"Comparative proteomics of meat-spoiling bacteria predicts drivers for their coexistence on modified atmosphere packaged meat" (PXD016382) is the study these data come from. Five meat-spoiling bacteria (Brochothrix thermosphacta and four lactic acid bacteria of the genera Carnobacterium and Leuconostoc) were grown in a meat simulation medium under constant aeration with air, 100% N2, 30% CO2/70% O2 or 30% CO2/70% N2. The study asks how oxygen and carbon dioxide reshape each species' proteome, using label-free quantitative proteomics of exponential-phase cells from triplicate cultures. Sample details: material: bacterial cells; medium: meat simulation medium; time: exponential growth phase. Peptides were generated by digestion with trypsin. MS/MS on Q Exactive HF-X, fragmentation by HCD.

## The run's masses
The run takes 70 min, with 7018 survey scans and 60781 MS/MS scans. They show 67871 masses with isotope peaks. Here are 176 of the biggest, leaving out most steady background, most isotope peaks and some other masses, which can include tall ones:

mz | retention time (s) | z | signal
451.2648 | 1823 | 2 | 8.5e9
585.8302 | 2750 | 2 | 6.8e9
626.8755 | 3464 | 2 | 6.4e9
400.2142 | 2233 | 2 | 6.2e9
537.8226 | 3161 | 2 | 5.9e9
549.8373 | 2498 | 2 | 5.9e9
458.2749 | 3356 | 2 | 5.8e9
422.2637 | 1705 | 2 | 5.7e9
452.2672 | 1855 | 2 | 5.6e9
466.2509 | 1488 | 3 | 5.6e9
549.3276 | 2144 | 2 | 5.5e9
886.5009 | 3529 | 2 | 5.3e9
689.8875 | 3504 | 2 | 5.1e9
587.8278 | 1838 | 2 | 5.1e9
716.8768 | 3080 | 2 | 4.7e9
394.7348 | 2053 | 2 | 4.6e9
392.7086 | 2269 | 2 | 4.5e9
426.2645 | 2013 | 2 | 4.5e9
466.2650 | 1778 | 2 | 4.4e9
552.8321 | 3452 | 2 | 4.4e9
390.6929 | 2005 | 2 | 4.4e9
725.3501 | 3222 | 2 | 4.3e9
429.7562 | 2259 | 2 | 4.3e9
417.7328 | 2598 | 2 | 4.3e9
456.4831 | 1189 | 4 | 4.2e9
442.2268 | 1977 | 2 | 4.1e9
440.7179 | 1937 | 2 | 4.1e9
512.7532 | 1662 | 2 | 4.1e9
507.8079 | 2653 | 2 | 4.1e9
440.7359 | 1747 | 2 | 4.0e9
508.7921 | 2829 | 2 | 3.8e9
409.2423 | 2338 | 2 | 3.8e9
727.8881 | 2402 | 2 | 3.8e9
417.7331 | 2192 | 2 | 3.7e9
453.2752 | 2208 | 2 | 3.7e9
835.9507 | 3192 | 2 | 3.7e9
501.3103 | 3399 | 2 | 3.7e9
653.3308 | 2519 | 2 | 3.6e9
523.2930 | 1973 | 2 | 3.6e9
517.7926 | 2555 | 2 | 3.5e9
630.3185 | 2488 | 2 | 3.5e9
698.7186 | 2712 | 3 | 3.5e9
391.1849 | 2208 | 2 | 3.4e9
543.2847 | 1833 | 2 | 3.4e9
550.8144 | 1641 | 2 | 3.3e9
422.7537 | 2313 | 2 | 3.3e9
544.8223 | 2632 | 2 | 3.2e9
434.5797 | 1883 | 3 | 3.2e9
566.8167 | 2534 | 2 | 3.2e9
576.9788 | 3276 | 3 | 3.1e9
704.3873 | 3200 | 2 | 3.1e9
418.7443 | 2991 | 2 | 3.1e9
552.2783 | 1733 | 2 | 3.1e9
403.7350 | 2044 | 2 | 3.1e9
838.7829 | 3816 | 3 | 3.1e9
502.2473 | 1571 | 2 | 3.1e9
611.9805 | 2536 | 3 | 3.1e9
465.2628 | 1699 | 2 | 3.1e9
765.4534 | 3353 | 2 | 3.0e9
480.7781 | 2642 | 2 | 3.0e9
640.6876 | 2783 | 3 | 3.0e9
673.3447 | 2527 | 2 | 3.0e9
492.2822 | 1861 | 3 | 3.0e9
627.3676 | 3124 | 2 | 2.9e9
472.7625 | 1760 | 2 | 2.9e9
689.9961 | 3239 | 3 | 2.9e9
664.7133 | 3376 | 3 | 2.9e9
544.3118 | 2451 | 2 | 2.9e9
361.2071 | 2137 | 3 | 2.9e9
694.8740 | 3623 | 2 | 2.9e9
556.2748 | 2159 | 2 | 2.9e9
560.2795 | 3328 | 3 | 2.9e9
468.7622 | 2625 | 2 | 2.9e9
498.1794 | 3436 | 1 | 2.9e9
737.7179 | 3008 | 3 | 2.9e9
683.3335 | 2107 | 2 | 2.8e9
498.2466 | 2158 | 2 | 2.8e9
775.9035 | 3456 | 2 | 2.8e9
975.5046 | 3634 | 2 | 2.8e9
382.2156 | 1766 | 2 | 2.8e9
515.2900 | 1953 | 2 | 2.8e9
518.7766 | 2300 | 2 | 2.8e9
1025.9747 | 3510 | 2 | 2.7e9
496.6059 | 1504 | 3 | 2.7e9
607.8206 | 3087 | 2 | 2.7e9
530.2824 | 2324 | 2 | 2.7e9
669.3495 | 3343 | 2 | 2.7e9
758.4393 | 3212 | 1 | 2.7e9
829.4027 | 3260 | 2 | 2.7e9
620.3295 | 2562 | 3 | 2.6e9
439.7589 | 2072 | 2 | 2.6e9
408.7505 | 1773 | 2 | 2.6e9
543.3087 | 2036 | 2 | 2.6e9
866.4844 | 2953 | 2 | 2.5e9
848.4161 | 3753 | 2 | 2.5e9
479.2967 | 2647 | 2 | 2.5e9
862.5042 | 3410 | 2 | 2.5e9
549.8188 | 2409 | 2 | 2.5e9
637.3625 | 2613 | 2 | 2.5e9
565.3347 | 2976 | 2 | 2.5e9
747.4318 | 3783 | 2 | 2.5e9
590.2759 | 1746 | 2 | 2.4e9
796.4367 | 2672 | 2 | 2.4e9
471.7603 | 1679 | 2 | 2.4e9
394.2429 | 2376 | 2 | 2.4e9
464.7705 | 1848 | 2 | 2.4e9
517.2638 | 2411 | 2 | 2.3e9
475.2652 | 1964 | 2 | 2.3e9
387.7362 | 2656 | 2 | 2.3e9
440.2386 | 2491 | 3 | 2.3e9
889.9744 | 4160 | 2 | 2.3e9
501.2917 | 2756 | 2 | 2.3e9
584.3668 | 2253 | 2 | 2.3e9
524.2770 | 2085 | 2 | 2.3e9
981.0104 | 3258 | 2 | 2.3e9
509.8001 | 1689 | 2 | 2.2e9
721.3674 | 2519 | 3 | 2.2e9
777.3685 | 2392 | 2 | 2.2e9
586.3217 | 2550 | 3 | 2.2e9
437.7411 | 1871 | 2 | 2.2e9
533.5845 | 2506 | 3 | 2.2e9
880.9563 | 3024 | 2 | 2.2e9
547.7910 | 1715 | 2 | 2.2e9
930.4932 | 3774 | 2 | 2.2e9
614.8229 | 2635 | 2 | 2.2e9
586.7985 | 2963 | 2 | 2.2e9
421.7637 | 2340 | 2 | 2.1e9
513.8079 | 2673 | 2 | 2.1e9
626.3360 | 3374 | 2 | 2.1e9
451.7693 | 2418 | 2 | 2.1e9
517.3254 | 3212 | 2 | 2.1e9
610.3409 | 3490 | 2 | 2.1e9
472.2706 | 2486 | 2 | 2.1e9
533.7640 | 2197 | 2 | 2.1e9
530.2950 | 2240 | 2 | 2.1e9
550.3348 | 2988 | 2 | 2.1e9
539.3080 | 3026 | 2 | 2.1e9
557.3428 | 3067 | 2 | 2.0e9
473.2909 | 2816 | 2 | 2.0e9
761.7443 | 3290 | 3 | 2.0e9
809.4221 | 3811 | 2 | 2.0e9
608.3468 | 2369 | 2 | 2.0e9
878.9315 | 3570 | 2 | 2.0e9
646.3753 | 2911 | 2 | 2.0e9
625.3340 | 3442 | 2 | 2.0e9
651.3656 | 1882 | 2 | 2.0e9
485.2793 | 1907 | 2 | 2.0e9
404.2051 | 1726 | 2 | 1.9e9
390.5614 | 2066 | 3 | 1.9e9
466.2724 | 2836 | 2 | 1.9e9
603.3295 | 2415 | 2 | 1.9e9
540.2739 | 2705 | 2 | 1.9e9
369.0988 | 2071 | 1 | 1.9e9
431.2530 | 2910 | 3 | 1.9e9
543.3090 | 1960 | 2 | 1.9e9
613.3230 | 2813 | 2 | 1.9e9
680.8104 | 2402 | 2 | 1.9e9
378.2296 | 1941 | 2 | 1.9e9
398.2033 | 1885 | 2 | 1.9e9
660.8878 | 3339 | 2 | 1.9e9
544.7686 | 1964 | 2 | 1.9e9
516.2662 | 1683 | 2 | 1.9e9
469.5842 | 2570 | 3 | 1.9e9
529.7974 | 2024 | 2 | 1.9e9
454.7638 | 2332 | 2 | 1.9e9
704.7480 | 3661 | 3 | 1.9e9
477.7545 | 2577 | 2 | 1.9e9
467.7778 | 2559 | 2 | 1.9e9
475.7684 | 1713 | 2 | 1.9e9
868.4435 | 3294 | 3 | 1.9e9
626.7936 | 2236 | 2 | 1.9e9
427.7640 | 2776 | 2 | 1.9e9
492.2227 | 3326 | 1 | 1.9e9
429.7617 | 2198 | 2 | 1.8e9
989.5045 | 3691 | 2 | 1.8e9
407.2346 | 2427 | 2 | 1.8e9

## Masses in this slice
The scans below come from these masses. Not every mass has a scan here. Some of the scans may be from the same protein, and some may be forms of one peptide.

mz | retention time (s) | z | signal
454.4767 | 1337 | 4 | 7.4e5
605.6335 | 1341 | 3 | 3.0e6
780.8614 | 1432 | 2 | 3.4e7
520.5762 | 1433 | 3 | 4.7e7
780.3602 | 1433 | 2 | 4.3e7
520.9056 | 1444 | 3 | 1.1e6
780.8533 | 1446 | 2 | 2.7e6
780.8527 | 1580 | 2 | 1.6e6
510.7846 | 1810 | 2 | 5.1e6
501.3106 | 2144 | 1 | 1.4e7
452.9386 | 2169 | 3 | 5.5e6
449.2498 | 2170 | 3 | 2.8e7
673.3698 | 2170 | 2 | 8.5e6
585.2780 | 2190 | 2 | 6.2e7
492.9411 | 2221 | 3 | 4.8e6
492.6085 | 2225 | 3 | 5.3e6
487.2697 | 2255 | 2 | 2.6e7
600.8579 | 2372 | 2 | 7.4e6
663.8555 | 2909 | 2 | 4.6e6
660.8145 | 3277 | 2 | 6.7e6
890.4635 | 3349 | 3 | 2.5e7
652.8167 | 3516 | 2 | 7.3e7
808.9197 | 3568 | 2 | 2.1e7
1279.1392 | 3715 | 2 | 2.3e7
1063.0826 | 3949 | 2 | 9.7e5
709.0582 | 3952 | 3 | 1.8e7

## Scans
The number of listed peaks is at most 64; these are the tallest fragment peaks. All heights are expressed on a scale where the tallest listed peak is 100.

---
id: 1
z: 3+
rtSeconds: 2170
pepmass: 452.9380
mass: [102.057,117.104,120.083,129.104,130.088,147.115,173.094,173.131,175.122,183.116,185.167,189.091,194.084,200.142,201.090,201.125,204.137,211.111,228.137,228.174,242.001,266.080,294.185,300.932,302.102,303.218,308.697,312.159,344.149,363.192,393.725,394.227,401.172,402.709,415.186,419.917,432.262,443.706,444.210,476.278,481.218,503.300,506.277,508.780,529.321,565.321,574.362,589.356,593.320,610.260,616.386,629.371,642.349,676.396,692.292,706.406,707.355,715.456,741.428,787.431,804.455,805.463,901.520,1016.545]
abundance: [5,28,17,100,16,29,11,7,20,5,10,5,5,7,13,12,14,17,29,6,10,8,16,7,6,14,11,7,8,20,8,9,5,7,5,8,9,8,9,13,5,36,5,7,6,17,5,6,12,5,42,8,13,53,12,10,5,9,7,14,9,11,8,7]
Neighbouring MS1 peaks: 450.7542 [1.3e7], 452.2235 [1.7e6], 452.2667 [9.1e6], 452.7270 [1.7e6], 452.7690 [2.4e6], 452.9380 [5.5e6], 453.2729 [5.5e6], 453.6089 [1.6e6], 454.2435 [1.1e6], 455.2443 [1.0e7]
Possible peptides:
1. VKIDDAVLAEKR	0.99
From: DNA topoisomerase 4 subunit B (parE, A0AB35FWK8)
Peak assignments:
imm. E: 102.057
y1: 175.122
b2: 228.174
internal DDA: 302.102
y2: 303.218
y5^2: 308.697
internal IDD: 344.149
internal DDAV: 401.172
internal IDDA: 415.186
y11^3: 419.917
y3: 432.262
y4: 503.300
y9^2: 508.780
y10^2: 565.321
y5: 616.386
y11^2: 629.371
b6: 642.349
y6: 715.456
b7: 741.428
y8: 901.520
y9: 1016.545

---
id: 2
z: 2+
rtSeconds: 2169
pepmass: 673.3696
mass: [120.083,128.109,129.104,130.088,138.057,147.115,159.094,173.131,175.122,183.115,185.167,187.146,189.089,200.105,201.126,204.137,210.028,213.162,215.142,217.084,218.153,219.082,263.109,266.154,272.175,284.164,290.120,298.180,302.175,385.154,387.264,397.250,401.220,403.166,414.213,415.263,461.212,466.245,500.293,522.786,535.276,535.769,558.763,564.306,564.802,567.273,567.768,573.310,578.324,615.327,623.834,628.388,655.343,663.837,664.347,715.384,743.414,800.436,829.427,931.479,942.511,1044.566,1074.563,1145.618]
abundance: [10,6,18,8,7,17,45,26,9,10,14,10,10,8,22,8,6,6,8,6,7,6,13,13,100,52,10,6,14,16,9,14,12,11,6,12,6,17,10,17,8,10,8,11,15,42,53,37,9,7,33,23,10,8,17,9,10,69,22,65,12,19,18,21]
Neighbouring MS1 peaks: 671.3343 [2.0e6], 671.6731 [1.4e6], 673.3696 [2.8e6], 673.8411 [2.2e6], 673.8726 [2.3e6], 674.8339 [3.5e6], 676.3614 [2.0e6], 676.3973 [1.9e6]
Possible peptides:
1. VTTLMGDKVEPR	0.99
From: DNA topoisomerase 4 subunit B (parE, A0AB35FWK8)
Peak assignments:
a2: 173.131
y1: 175.122
b2-H2O: 183.115
internal TL-CO: 187.146
b2: 201.126
internal TL: 215.142
y2: 272.175
b3-H2O: 284.164
b3: 302.175
a4: 387.264
b4-H2O: 397.250
y3: 401.220
b4: 415.263
y8^2: 466.245
y4: 500.293
y9^2: 522.786
y10-H2O^2: 564.306
y10-NH3^2: 564.802
y10^2: 573.310
y11-NH3^2: 615.327
y11^2: 623.834
y5: 628.388
y6: 743.414
y7: 800.436
b8-NH3: 829.427
y8: 931.479
y9: 1044.566
b10: 1074.563
y10: 1145.618
Likely co-fragmented peptide: DTWLNHTTGTAK, charge 2, m/z 672.84; its peaks: y1 147.115, b2 217.084, y2 218.153, b3 403.166, y6 578.324, y7 715.384, y9 942.511

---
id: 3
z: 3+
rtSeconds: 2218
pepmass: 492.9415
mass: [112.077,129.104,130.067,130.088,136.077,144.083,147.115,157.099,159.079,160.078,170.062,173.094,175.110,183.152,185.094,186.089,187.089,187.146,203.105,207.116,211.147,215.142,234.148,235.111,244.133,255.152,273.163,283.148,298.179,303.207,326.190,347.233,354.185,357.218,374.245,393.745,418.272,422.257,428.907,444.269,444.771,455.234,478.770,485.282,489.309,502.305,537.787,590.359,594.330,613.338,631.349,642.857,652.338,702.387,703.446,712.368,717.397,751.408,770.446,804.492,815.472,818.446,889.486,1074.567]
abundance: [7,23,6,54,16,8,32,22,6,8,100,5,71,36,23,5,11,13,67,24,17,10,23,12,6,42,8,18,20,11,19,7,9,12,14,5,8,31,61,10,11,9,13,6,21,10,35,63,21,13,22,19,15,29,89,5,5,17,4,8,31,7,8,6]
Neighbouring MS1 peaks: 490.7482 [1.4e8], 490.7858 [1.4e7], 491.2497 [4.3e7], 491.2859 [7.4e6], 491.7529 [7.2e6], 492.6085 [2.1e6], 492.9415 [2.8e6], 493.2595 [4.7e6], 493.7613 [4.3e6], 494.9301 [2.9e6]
Possible peptides: unassigned

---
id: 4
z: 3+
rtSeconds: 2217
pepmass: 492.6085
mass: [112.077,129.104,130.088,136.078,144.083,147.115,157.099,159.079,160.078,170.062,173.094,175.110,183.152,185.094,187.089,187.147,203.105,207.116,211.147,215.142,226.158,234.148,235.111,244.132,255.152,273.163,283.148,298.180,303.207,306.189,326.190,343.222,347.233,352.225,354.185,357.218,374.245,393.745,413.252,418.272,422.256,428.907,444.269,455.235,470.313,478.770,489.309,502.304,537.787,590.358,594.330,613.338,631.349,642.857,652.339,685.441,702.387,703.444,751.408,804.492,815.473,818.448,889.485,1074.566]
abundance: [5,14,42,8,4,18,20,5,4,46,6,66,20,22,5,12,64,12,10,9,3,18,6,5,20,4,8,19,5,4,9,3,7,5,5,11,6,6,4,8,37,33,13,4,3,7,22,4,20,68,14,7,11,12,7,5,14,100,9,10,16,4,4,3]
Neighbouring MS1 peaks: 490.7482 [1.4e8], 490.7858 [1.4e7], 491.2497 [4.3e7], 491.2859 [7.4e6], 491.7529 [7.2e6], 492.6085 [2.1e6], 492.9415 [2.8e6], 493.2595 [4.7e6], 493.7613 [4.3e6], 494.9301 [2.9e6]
Possible peptides: no reliable match

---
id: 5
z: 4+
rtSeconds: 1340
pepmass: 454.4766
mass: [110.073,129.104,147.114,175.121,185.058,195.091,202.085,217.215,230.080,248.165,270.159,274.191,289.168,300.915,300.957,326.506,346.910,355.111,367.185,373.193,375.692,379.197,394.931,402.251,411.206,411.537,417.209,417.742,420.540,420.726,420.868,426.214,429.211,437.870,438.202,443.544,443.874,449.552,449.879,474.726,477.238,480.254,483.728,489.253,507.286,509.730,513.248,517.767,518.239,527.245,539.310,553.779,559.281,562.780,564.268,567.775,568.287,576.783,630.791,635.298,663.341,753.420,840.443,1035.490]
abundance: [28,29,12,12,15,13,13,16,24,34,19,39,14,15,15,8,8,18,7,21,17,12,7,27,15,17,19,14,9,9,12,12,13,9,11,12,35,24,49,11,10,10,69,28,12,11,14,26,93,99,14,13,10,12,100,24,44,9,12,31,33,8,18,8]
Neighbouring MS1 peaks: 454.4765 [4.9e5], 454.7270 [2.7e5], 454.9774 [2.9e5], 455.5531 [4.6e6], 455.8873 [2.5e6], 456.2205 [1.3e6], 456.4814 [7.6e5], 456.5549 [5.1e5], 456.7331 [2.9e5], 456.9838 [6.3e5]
Possible peptides:
1. VRNHENTDSVVSNDTK	0.99
From: DNA topoisomerase 4 subunit B (parE, A0AB35FWK8)
Peak assignments:
imm. H: 110.073
y1-H2O: 129.104
y1: 147.114
internal SN: 202.085
internal ND: 230.080
y2: 248.165
b6-NH3^2: 367.185
y7-NH3^2: 373.193
b6^2: 375.692
b7-H2O^2: 417.209
b7^2: 426.214
b8-H2O^2: 474.726
y4: 477.238
b8^2: 483.728
b4: 507.286
b9-H2O^2: 518.239
b9^2: 527.245
y5: 564.268
b10-H2O^2: 567.775
b10^2: 576.783
y6: 663.341
b9-H2O: 1035.490

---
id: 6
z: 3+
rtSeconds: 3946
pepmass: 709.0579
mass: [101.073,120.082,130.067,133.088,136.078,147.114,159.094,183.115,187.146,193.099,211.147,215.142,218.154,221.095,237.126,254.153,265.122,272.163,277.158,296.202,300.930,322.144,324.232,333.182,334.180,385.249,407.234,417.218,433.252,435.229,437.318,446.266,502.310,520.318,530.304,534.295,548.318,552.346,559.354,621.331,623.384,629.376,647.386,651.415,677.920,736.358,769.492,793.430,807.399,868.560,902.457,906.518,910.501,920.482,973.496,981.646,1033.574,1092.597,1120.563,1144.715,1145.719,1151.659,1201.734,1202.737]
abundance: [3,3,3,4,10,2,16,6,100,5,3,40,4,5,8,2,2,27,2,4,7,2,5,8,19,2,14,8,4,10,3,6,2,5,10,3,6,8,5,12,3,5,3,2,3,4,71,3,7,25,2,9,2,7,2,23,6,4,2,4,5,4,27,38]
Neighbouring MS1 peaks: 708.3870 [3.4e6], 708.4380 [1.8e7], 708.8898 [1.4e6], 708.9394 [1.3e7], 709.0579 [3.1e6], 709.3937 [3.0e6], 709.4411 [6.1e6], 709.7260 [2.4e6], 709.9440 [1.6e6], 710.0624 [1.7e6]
Possible peptides:
1. LDHLLSNLWLLADPTFEK	0.90
From: Thiamine diphosphokinase (KII88_03850, A0AB35FZ28)
Peak assignments:
imm. F: 120.082
y1: 147.114
imm. W: 159.094
y5: 621.331
y6: 736.358
b7: 793.430
y7: 807.399
b8: 906.518
y8: 920.482
y9: 1033.574
b9: 1092.597

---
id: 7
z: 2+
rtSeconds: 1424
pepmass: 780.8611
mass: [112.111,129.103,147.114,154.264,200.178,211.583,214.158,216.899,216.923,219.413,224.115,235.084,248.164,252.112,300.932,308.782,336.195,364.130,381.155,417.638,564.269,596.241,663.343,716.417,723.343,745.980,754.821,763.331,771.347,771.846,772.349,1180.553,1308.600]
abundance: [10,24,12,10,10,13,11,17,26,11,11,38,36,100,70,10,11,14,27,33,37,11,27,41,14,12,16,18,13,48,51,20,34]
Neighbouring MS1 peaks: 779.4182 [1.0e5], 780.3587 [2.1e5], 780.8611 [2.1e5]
Possible peptides:
1. NHENTDSVVSNDTK isolated at M+1	0.99
From: DNA topoisomerase 4 subunit B (parE, A0AB35FWK8)
Peak assignments:
y1-H2O: 129.103
y1: 147.114
a2: 224.115
b2-NH3: 235.084
y2: 248.164
b2: 252.112
b3-NH3: 364.130
b3: 381.155
y5: 564.269
y6: 663.343
y13^2: 723.343
parent-H2O^2: 771.347
parent-NH3^2: 771.846
parent-NH3^2+i: 772.349
y12: 1308.600

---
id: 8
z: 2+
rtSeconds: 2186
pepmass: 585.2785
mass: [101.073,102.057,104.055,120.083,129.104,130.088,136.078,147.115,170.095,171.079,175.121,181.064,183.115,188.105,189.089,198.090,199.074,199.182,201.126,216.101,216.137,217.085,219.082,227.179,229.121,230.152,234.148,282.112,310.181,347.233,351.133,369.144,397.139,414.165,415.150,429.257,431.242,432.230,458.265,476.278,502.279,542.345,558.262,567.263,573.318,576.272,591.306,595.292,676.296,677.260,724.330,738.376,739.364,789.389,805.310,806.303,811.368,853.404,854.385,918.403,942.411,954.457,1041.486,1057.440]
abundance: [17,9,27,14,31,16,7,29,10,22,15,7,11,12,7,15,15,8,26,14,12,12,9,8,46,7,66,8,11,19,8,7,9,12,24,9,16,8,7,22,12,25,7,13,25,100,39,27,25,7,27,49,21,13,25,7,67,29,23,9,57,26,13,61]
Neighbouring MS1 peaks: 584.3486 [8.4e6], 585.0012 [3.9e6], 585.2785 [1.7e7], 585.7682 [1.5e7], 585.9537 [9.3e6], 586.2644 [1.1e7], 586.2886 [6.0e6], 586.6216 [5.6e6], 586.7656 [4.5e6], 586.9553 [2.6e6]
Possible peptides:
1. QSTDFDEISK	0.99
From: UPF0346 protein KII88_06215 (KII88_06215, A0AB35FZN5)
Peak assignments:
a1: 101.073
imm. E: 102.057
imm. F: 120.083
y1-H2O: 129.104
y1-NH3: 130.088
y1: 147.115
internal ST-H2O: 171.079
internal IS-H2O: 183.115
a2: 188.105
internal ST: 189.089
b2-H2O: 198.090
b2-NH3: 199.074
internal IS: 201.126
b2: 216.101
y2-H2O: 216.137
internal TD: 217.085
y2: 234.148
y3: 347.233
b4-H2O: 414.165
b4-NH3: 415.150
y4-H2O: 458.265
y4: 476.278
parent-H2O^2: 576.272
y5: 591.306
y6: 738.376
b7-H2O: 805.310
y7: 853.404
b8-H2O: 918.403
y8: 954.457
y9: 1041.486
Likely co-fragmented peptide: IDMSEYQER, charge 2, m/z 585.77; its peaks: y1 175.121, b2 229.121, y4 595.292, y5 724.330, y6 811.368, y7 942.411, y8 1057.440

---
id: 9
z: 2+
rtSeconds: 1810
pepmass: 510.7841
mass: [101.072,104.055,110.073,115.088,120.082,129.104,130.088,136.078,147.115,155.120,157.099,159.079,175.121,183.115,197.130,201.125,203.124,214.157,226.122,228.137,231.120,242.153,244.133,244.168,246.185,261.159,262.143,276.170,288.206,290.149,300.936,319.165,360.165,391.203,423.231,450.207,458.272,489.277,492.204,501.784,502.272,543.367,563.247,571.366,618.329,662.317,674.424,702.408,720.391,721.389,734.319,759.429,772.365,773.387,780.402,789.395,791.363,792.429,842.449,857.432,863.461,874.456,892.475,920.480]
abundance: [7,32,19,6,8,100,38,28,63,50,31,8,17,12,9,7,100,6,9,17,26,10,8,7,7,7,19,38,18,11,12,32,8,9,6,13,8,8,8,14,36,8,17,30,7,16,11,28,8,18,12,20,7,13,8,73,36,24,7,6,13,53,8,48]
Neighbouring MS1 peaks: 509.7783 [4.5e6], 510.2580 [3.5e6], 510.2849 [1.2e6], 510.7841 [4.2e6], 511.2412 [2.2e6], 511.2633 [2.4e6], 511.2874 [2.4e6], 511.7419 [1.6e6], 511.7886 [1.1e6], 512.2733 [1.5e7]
Possible peptides:
1. RVTTLMGDK	0.80
2. RISTLMGDK	0.05
More than one sequence is compatible with the scan.
From: DNA topoisomerase 4 subunit B (parE, A0AB35FWK8), if the peptide is right
Peak assignments, taking the likeliest candidate:
imm. M: 104.055
y1-H2O: 129.104
y1-NH3: 130.088
y1: 147.115
y2-H2O: 244.133
y2: 262.143
y3: 319.165
y4: 450.207
parent-H2O^2: 501.784
parent-NH3^2: 502.272
a5: 543.367
b5: 571.366
b6: 702.408
b7: 759.429
b8-NH3: 857.432
b8: 874.456
Likely co-fragmented peptide: MVEVASDDR, charge 2, m/z 511.24; its peaks: y1 175.121, b2 231.120, y2 290.149, b3 360.165, y5 563.247, y6 662.317, y7 791.363

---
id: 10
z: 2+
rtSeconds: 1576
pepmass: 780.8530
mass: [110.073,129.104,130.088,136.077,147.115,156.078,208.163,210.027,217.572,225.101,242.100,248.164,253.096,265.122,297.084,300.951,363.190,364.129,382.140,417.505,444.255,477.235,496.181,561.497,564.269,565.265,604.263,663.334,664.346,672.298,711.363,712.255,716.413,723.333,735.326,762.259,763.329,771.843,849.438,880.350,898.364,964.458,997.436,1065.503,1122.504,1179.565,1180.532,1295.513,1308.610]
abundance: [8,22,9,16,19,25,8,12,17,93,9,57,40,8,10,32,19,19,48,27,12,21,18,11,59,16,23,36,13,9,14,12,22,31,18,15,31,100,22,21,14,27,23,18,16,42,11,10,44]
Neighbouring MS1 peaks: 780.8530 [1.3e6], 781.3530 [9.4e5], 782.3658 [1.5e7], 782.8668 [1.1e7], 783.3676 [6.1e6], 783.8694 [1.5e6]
Against scan 5, this peptide measures about 254.19 Da lighter. The peaks in common include that scan's y1, y2, y4, y5 and y6. Moved by the same mass: scan 5's b4 to 253.096 (b2 here).
Possible peptides:
1. N(deam)HENTDSVVSNDTK	0.99
From: DNA topoisomerase 4 subunit B (parE, A0AB35FWK8)
Peak assignments:
imm. H: 110.073
y1-H2O: 129.104
y1-NH3: 130.088
y1: 147.115
a2: 225.101
y2: 248.164
b2: 253.096
y3: 363.190
b3-H2O: 364.129
b3: 382.140
y4: 477.235
b4: 496.181
y5: 564.269
y6: 663.334
b6: 712.255
y13^2: 723.333
parent-H2O^2: 771.843
y8: 849.438
b8-H2O: 880.350
b8: 898.364
y9: 964.458
b9: 997.436
y10: 1065.503
y11: 1179.565
b12-H2O: 1295.513
y12: 1308.610

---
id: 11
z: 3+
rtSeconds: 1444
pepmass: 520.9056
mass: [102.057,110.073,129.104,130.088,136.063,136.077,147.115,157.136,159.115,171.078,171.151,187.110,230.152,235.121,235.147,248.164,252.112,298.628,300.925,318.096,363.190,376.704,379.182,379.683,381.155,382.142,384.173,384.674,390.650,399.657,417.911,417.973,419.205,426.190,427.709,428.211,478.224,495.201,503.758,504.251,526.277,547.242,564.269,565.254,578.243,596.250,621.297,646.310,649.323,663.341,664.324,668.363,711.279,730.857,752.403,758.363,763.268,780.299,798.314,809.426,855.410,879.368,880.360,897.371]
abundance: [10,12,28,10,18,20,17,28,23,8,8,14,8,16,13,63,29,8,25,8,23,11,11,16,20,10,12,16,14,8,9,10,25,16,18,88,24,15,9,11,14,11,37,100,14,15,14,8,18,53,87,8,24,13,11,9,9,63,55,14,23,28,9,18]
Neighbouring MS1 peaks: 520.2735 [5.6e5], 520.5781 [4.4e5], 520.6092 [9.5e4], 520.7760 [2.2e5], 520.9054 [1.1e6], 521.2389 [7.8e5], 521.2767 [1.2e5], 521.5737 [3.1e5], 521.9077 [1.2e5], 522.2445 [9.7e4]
The same neutral mass as scan 10, in a different charge state, but 2 min earlier. A modification may sit on another residue here, which would move the fragments between the two sites. The peaks in common include that scan's y1, y2 and y3.
Possible peptides:
1. NHENTDSVVSN(deam)DTK	0.98
From: DNA topoisomerase 4 subunit B (parE, A0AB35FWK8)
Peak assignments:
imm. E: 102.057
imm. H: 110.073
y1-H2O: 129.104
y1-NH3: 130.088
y1: 147.115
internal SV-CO: 159.115
internal SV: 187.110
y2-H2O: 230.152
y2: 248.164
b2: 252.112
b5^2: 298.628
internal SN(deam)D: 318.096
y3: 363.190
b3: 381.155
b7-H2O^2: 390.650
b7^2: 399.657
y4: 478.224
b4: 495.201
y5-H2O: 547.242
y5: 565.254
b5-H2O: 578.243
b5: 596.250
y6-H2O: 646.310
y6: 664.324
b6: 711.279
b7-H2O: 780.299
b7: 798.314
b8-H2O: 879.368
b8-NH3: 880.360

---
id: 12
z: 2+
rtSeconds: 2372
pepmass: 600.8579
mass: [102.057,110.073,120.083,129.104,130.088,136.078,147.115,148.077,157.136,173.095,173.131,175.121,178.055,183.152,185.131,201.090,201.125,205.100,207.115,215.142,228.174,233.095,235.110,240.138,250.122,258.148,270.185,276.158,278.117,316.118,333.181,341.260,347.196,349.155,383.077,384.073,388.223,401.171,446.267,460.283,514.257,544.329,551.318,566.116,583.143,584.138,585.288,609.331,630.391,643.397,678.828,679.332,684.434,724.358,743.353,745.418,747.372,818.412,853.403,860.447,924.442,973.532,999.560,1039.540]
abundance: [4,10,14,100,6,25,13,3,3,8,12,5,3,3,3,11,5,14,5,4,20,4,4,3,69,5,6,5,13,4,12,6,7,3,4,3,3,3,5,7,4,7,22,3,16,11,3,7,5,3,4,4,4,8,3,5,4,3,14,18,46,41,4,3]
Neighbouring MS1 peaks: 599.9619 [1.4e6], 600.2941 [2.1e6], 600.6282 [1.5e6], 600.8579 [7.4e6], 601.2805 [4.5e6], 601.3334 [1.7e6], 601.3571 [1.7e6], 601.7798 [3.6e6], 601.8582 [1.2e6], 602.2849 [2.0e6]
Compared with scan 1, the neutral mass is about 156.09 Da lighter. Shared peaks include scan 1's b2. Shifted by that mass, divided by the ion's charge: scan 1's y5 to 460.283 (y4 here), y8 to 745.418 (y7 here), y9 to 860.447 (y8 here), y11^2 to 551.318 (y10^2 here).
Possible peptides:
1. VKIDDAVLAEK	0.90
From: DNA topoisomerase 4 subunit B (parE, A0AB35FWK8)
Peak assignments:
imm. E: 102.057
y1-H2O: 129.104
y1-NH3: 130.088
y1: 147.115
b2: 228.174
y2-H2O: 258.148
y2: 276.158
b3: 341.260
y3: 347.196
internal DDAV: 401.171
y4: 460.283
y10^2: 551.318
y6: 630.391
y7: 745.418
y8: 860.447
y9: 973.532

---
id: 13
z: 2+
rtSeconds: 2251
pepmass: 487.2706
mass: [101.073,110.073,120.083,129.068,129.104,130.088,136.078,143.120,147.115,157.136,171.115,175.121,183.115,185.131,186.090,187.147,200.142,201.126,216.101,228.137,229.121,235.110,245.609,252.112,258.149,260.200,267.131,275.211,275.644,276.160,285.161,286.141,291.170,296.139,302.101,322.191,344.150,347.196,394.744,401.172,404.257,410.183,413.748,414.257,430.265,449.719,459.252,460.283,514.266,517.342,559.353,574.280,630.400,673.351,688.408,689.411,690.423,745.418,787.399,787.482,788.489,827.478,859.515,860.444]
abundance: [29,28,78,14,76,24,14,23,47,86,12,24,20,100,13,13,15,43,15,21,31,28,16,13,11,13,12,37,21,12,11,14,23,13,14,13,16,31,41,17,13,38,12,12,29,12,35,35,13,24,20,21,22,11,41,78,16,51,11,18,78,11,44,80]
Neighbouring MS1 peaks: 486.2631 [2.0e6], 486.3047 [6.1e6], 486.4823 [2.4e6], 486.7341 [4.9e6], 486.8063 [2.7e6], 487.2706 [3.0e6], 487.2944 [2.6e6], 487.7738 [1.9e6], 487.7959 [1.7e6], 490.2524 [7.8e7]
Compared with scan 12, this peptide measures about 227.17 Da lighter. The peaks in common include scan 12's y1, y2, y3, y4, y7 and y8.
Possible peptides:
1. IDDAVLAEK	0.99
From: DNA topoisomerase 4 subunit B (parE, A0AB35FWK8)
Peak assignments:
y1-H2O: 129.104
y1-NH3: 130.088
y1: 147.115
a2: 201.126
b2: 229.121
y2-H2O: 258.149
y2: 276.160
internal DAV: 286.141
internal DDA: 302.101
b3: 344.150
y3: 347.196
internal DDAV: 401.172
y4: 460.283
y5: 559.353
y7: 745.418
y8: 860.444

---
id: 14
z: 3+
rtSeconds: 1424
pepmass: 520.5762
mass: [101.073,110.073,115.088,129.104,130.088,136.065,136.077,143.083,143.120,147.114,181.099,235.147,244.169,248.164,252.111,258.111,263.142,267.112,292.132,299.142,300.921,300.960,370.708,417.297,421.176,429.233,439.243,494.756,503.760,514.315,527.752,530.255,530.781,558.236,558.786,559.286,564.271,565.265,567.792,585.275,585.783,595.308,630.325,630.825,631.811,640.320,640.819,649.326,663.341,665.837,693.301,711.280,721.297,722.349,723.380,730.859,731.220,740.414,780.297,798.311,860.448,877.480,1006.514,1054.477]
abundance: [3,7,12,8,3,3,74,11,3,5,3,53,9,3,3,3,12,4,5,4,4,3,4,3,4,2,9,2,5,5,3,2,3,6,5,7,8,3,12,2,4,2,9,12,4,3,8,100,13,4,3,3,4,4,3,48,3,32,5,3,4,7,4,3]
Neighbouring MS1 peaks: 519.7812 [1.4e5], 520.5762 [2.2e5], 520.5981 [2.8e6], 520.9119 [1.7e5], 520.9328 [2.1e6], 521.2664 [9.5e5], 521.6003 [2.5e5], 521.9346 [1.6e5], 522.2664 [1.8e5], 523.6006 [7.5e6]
Against scan 10, the neutral mass is about 0.98 Da lighter. Recurring here: that scan's y1, y2, y5 and y6. Shifted by that mass: that scan's b2 to 252.111, b6 to 711.280.
Possible peptides:
1. NHENTDSVVSNDTK	0.90
From: DNA topoisomerase 4 subunit B (parE, A0AB35FWK8)
Peak assignments:
imm. H: 110.073
y1-H2O: 129.104
y1-NH3: 130.088
y1: 147.114
y2: 248.164
b2: 252.111
y5: 564.271
y6: 663.341
b6: 711.280
b7-H2O: 780.297
b7: 798.311

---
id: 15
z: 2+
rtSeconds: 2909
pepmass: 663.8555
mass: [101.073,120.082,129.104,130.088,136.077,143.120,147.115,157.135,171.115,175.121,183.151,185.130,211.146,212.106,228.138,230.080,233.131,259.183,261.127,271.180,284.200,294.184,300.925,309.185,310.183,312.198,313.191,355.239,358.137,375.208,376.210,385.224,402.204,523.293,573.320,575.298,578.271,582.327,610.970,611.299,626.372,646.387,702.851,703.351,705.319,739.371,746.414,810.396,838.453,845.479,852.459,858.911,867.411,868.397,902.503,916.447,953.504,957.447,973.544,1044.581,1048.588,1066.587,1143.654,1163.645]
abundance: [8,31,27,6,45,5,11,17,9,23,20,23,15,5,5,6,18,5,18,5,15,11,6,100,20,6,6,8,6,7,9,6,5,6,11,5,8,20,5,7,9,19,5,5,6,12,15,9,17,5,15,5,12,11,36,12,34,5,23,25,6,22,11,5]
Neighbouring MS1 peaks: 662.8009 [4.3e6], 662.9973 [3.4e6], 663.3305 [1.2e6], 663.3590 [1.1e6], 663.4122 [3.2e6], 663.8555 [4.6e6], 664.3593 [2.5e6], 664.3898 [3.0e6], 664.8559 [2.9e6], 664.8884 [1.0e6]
Possible peptides:
1. YPLTLTDNVYK	0.90
From: Thiamine diphosphokinase (KII88_03850, A0AB35FZ28)
Peak assignments:
y1-H2O: 129.104
y1-NH3: 130.088
imm. Y: 136.077
y1: 147.115
a2: 233.131
b2: 261.127
internal PLT-H2O: 294.184
y2: 310.183
internal PLT: 312.198
y4: 523.293
y10-H2O^2: 573.320
y10^2: 582.327
y6: 739.371
y7: 852.459
y8: 953.504
y9-H2O: 1048.588
y9: 1066.587
y10: 1163.645
Likely co-fragmented peptide: AIVAAGVEEVTIR, charge 2, m/z 664.39; its peaks: y1 175.121, b2 185.130, b3 284.200, b4 355.239, y6 746.414, y7 845.479, y8 902.503, y9 973.544, y10 1044.581, y11 1143.654

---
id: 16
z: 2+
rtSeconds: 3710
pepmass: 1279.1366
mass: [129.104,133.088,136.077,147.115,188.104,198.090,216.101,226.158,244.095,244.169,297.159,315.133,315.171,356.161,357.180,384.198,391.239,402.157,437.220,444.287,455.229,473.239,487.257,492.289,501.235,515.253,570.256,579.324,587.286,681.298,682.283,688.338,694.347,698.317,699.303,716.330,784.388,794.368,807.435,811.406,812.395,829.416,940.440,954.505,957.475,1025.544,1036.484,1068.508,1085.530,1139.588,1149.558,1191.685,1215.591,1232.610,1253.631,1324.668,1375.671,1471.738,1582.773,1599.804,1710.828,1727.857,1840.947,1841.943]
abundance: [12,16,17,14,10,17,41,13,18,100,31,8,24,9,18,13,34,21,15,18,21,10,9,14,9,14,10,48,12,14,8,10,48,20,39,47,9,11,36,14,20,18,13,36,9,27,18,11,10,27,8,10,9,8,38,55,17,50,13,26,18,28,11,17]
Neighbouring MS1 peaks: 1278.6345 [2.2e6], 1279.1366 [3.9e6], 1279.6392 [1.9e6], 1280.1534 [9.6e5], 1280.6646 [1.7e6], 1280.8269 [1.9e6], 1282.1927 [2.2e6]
Possible peptides:
1. NTVSANEIQQFANNAFLDSTFPK isolated at M+1	0.99
From: UPF0346 protein KII88_06215 (KII88_06215, A0AB35FZN5)
Peak assignments:
y1-H2O: 129.104
y1: 147.115
a2: 188.104
b2-H2O: 198.090
b2: 216.101
y2-H2O: 226.158
internal NE: 244.095
y2: 244.169
b3-H2O: 297.159
internal ANE: 315.133
b3: 315.171
internal NEI: 357.180
y3: 391.239
b5-H2O: 455.229
b5: 473.239
y4: 492.289
b6-NH3: 570.256
y5: 579.324
b6: 587.286
a7: 688.338
y6: 694.347
b7-H2O: 698.317
b7-NH3: 699.303
b7: 716.330
y7: 807.435
b8-H2O: 811.406
b8-NH3: 812.395
b8: 829.416
b9-NH3: 940.440
y8: 954.505
b9: 957.475
y9: 1025.544
b10-NH3: 1068.508
b10: 1085.530
y10: 1139.588
b11-NH3: 1215.591
b11: 1232.610
y11: 1253.631
y12: 1324.668
y13: 1471.738
y14-NH3: 1582.773
y14: 1599.804
y15-NH3: 1710.828
y15: 1727.857
y16: 1840.947
y16+i: 1841.943

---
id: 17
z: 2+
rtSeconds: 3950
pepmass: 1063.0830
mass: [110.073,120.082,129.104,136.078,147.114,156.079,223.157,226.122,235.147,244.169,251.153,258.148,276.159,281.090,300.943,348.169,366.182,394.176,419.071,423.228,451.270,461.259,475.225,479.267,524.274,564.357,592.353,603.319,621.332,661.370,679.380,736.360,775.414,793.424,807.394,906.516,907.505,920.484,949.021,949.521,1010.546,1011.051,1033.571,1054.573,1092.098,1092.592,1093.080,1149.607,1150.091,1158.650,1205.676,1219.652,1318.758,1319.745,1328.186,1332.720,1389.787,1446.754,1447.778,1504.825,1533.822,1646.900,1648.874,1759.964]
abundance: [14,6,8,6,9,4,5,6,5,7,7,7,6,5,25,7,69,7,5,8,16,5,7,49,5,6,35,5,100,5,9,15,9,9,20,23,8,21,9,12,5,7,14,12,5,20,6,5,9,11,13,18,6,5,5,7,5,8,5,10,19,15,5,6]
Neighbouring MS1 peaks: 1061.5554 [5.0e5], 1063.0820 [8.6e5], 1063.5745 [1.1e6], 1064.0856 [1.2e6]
The same neutral mass as scan 6, in a different charge state and at about the same time. The peaks in common include scan 6's b8, b9, y1, y5, y6, y7, y8 and y9.
Possible peptides:
1. LDHLLSNLWLLADPTFEK	0.99
From: Thiamine diphosphokinase (KII88_03850, A0AB35FZ28)
Peak assignments:
imm. H: 110.073
imm. F: 120.082
y1-H2O: 129.104
y1: 147.114
internal HL-CO: 223.157
internal HL: 251.153
y2-H2O: 258.148
y2: 276.159
b3-H2O: 348.169
b3: 366.182
y3: 423.228
a4: 451.270
b4-H2O: 461.259
internal PTFE: 475.225
b4: 479.267
y4: 524.274
a5: 564.357
b5: 592.353
y5-H2O: 603.319
y5: 621.332
b6-H2O: 661.370
b6: 679.380
y6: 736.360
b7-H2O: 775.414
b7: 793.424
y7: 807.394
b8: 906.516
y8: 920.484
y16^2: 949.021
y16^2+i: 949.521
y9: 1033.571
parent-NH3^2: 1054.573
b9: 1092.592
b10: 1205.676
y10: 1219.652
b11: 1318.758
y11: 1332.720
b12: 1389.787
y12: 1446.754
b13: 1504.825
y13: 1533.822
y14: 1646.900
y15: 1759.964

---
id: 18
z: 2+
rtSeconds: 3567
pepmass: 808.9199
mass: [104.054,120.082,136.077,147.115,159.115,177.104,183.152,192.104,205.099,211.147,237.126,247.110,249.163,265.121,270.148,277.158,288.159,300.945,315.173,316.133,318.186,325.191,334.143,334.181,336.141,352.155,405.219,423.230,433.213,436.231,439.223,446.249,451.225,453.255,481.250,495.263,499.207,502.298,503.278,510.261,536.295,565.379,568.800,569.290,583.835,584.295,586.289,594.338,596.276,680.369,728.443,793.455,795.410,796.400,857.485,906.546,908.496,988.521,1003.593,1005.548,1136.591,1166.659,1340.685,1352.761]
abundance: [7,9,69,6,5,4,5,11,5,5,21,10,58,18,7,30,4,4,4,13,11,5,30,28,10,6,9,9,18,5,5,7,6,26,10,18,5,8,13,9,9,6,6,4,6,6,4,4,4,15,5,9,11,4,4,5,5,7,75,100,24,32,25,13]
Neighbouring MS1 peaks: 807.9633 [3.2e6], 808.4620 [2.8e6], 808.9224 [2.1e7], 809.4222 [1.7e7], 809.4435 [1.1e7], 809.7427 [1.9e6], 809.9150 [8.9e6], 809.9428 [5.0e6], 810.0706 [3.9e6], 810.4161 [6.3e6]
Possible peptides:
1. YLGFMPLNSVSNFK	0.99
From: Thiamine diphosphokinase (KII88_03850, A0AB35FZ28)
Peak assignments:
imm. M: 104.054
imm. F: 120.082
imm. Y: 136.077
y1: 147.115
internal GF-CO: 177.104
internal PL-CO: 183.152
internal GF: 205.099
internal PL: 211.147
a2: 249.163
b2: 277.158
internal LNS: 315.173
internal LGF: 318.186
internal PLN: 325.191
b3: 334.181
internal GFM: 336.141
a4: 453.255
b4: 481.250
y4: 495.263
y9^2: 503.278
y10^2: 568.800
y5: 594.338
y7: 795.410
y8: 908.496
y9-NH3: 988.521
y9: 1005.548
y10: 1136.591
y12: 1340.685

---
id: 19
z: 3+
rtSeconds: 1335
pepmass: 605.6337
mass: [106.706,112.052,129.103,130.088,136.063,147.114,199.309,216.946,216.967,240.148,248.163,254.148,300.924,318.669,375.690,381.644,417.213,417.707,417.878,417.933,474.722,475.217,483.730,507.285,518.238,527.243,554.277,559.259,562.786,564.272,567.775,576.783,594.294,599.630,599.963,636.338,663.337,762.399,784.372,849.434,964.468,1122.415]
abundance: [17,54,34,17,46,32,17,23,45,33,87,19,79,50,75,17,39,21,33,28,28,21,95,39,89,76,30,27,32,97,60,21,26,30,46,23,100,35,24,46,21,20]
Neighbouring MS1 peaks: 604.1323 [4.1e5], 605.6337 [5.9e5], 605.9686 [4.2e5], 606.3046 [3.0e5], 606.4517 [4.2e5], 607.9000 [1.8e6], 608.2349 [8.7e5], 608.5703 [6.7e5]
The same neutral mass as scan 5, at another charge and at about the same time. The peaks in common include scan 5's b6^2, b8^2, b9^2, b10^2, y1, y2, y5 and y6.
Possible peptides:
1. VRNHENTDSVVSNDTK	0.99
From: DNA topoisomerase 4 subunit B (parE, A0AB35FWK8)
Peak assignments:
y1-H2O: 129.103
y1-NH3: 130.088
y1: 147.114
y2: 248.163
b4^2: 254.148
b5^2: 318.669
b6^2: 375.690
b7-H2O^2: 417.213
b7-NH3^2: 417.707
b8-H2O^2: 474.722
b8-NH3^2: 475.217
b8^2: 483.730
b4: 507.285
b9-H2O^2: 518.238
b9^2: 527.243
y5: 564.272
b10-H2O^2: 567.775
b10^2: 576.783
parent-H2O^3: 599.630
parent-NH3^3: 599.963
b5: 636.338
y6: 663.337
y7: 762.399
b14^2: 784.372
y8: 849.434
y9: 964.468

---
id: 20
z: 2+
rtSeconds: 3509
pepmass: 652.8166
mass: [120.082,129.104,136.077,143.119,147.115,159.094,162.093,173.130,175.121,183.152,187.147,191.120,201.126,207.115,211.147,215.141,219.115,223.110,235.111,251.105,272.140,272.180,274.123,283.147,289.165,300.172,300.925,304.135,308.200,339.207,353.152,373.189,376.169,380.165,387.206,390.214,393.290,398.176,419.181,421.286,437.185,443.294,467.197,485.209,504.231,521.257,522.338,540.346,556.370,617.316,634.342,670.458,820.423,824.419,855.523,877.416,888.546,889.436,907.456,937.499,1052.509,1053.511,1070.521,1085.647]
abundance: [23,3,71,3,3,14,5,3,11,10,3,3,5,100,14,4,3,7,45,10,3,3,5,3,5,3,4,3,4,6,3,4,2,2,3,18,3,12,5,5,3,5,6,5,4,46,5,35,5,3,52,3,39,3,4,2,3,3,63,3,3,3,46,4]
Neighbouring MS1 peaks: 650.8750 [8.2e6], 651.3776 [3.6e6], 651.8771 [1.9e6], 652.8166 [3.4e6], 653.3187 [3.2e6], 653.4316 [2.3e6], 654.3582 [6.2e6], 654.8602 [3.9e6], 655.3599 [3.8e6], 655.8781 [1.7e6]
Possible peptides:
1. SFYSWLMTNR	0.99
From: UPF0346 protein KII88_06215 (KII88_06215, A0AB35FZN5)
Peak assignments:
imm. F: 120.082
imm. Y: 136.077
imm. W: 159.094
y1: 175.121
a2: 207.115
internal YS-CO: 223.110
b2: 235.111
internal YS: 251.105
y2-NH3: 272.140
internal WL-CO: 272.180
internal SW: 274.123
y2: 289.165
internal WL: 300.172
y3-NH3: 373.189
b3-H2O: 380.165
internal SWL: 387.206
y3: 390.214
b3: 398.176
internal YSW: 437.185
b4-H2O: 467.197
b4: 485.209
y4-NH3: 504.231
y4: 521.257
y5-NH3: 617.316
y5: 634.342
y6: 820.423
y7: 907.456
y8-H2O: 1052.509
y8-H2O+i: 1053.511
y8: 1070.521

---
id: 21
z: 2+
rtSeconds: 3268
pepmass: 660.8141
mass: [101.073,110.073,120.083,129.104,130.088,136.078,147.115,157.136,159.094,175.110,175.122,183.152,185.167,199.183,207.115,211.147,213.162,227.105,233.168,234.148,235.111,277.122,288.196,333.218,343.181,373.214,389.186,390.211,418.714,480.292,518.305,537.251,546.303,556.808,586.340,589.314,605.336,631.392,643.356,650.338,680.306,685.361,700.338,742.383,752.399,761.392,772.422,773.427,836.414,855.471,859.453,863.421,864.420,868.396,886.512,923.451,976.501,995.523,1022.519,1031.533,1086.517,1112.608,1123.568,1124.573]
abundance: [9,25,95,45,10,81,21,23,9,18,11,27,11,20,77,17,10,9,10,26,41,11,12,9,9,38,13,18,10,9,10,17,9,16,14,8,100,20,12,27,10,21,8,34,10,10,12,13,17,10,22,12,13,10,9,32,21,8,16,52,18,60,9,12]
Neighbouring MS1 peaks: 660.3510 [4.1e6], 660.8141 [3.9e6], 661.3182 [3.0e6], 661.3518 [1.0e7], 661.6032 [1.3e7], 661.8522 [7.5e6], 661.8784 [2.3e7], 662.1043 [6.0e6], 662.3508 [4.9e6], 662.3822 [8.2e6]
Compared with scan 20, this peptide measures about 16.00 Da heavier. Recurring here: scan 20's b2, y1 and y3. Moved by the same mass: scan 20's y4 to 537.251, y5 to 650.338, y6 to 836.414, y7 to 923.451, y8 to 1086.517.
Possible peptides:
1. SFYSWLM(ox)TNR	0.99
From: UPF0346 protein KII88_06215 (KII88_06215, A0AB35FZN5)
Peak assignments:
imm. F: 120.083
imm. Y: 136.078
imm. W: 159.094
y1: 175.122
a2: 207.115
b2: 235.111
y3: 390.211
y6^2: 418.714
y4: 537.251
y5-CH4SO: 586.340
y5: 650.338
y6-CH4SO: 772.422
y6: 836.414
y7-CH4SO: 859.453
y7: 923.451
y8-CH4SO: 1022.519
y8: 1086.517
Likely co-fragmented peptide: SQLSHFYLFIGPSQPEK, charge 3, m/z 660.01; its peaks: y1 147.115, y3 373.214, y6 685.361, y7 742.383, y8 855.471, b7 863.421, b8 976.501, b9 1123.568

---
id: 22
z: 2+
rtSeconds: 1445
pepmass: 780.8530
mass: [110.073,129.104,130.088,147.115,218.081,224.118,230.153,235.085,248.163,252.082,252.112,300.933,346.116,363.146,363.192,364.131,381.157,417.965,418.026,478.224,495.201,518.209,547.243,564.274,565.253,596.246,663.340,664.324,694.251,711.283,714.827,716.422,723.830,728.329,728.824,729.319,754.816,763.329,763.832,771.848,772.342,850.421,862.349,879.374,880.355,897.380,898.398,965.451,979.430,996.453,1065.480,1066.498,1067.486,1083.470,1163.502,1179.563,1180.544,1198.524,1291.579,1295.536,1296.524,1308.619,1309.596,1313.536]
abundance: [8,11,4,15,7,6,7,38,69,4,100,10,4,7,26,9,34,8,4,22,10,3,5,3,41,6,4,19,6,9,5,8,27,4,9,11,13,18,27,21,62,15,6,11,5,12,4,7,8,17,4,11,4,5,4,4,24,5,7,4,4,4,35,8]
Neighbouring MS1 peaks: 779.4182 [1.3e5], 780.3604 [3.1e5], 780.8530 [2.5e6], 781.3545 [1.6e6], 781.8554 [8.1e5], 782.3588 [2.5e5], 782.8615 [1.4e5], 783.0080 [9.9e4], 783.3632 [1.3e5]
The same precursor as scan 10, but 2 min earlier. A modification may sit on another residue here, which would move the fragments between the two sites. The peaks in common include that scan's y1, y2 and y3.
Possible peptides:
1. NHENTDSVVSN(deam)DTK	0.99
From: DNA topoisomerase 4 subunit B (parE, A0AB35FWK8)
Peak assignments:
imm. H: 110.073
y1-H2O: 129.104
y1-NH3: 130.088
y1: 147.115
a2: 224.118
y2-H2O: 230.153
b2-NH3: 235.085
y2: 248.163
b2: 252.112
b3-H2O: 363.146
y3: 363.192
b3-NH3: 364.131
b3: 381.157
y4: 478.224
b4: 495.201
y5-H2O: 547.243
y5: 565.253
b5: 596.246
y6: 664.324
b6-NH3: 694.251
b6: 711.283
y13-H2O^2: 714.827
y13^2: 723.830
parent-H2O^2: 771.848
parent-NH3^2: 772.342
y8: 850.421
b8-H2O: 879.374
b8-NH3: 880.355
b8: 897.380
y9: 965.451
b9-NH3: 979.430
b9: 996.453
b10-H2O: 1065.480
y10: 1066.498
b10: 1083.470
y11-NH3: 1163.502
y11: 1180.544
b11: 1198.524
y12-H2O: 1291.579
b12-H2O: 1295.536
b12-NH3: 1296.524
y12: 1309.596
b12: 1313.536

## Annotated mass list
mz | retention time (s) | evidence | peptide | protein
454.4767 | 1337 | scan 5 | VRNHENTDSVVSNDTK | parE
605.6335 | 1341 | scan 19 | VRNHENTDSVVSNDTK | parE
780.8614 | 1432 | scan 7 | NHENTDSVVSNDTK isolated at M+1 | parE
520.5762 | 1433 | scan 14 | NHENTDSVVSNDTK | parE
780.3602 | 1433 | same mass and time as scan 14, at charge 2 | NHENTDSVVSNDTK | parE
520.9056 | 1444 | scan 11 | NHENTDSVVSN(deam)DTK | parE
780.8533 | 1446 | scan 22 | NHENTDSVVSN(deam)DTK | parE
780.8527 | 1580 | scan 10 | N(deam)HENTDSVVSNDTK | parE
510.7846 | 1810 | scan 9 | RVTTLMGDK (uncertain) | parE, if the peptide is right
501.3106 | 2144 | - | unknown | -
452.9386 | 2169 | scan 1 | VKIDDAVLAEKR | parE
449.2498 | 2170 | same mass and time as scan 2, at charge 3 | VTTLMGDKVEPR | parE
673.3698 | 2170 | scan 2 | VTTLMGDKVEPR | parE
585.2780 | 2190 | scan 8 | QSTDFDEISK | UPF0346 protein KII88_06215 (A0AB35FZN5)
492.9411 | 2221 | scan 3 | unknown | -
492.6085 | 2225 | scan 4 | unknown | -
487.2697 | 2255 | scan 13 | IDDAVLAEK | parE
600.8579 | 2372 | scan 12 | VKIDDAVLAEK | parE
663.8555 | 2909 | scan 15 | YPLTLTDNVYK | Thiamine diphosphokinase (A0AB35FZ28)
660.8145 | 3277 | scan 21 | SFYSWLM(ox)TNR | UPF0346 protein KII88_06215 (A0AB35FZN5)
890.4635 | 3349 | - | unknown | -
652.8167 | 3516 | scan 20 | SFYSWLMTNR | UPF0346 protein KII88_06215 (A0AB35FZN5)
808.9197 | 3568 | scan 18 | YLGFMPLNSVSNFK | Thiamine diphosphokinase (A0AB35FZ28)
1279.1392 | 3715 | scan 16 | NTVSANEIQQFANNAFLDSTFPK isolated at M+1 | UPF0346 protein KII88_06215 (A0AB35FZN5)
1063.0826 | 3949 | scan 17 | LDHLLSNLWLLADPTFEK | Thiamine diphosphokinase (A0AB35FZ28)
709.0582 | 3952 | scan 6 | LDHLLSNLWLLADPTFEK | Thiamine diphosphokinase (A0AB35FZ28)

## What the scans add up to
- Scans 1, 2, 5, 7, 10, 11, 12, 13, 14, 19 and 22: 6 peptides of DNA topoisomerase 4 subunit B (parE, A0AB35FWK8). These scans cover residues 602-625 and 661-676 of its 690 residues. Scan 9 may belong here too.
- Scans 6, 15, 17 and 18: 3 peptides of Thiamine diphosphokinase (KII88_03850, A0AB35FZ28). These scans cover residues 106-123, 155-168 and 174-184 of its 214 residues.
- Scans 8, 16, 20 and 21: 3 peptides of UPF0346 protein KII88_06215 (KII88_06215, A0AB35FZN5). These scans cover residues 7-49 of its 76 residues.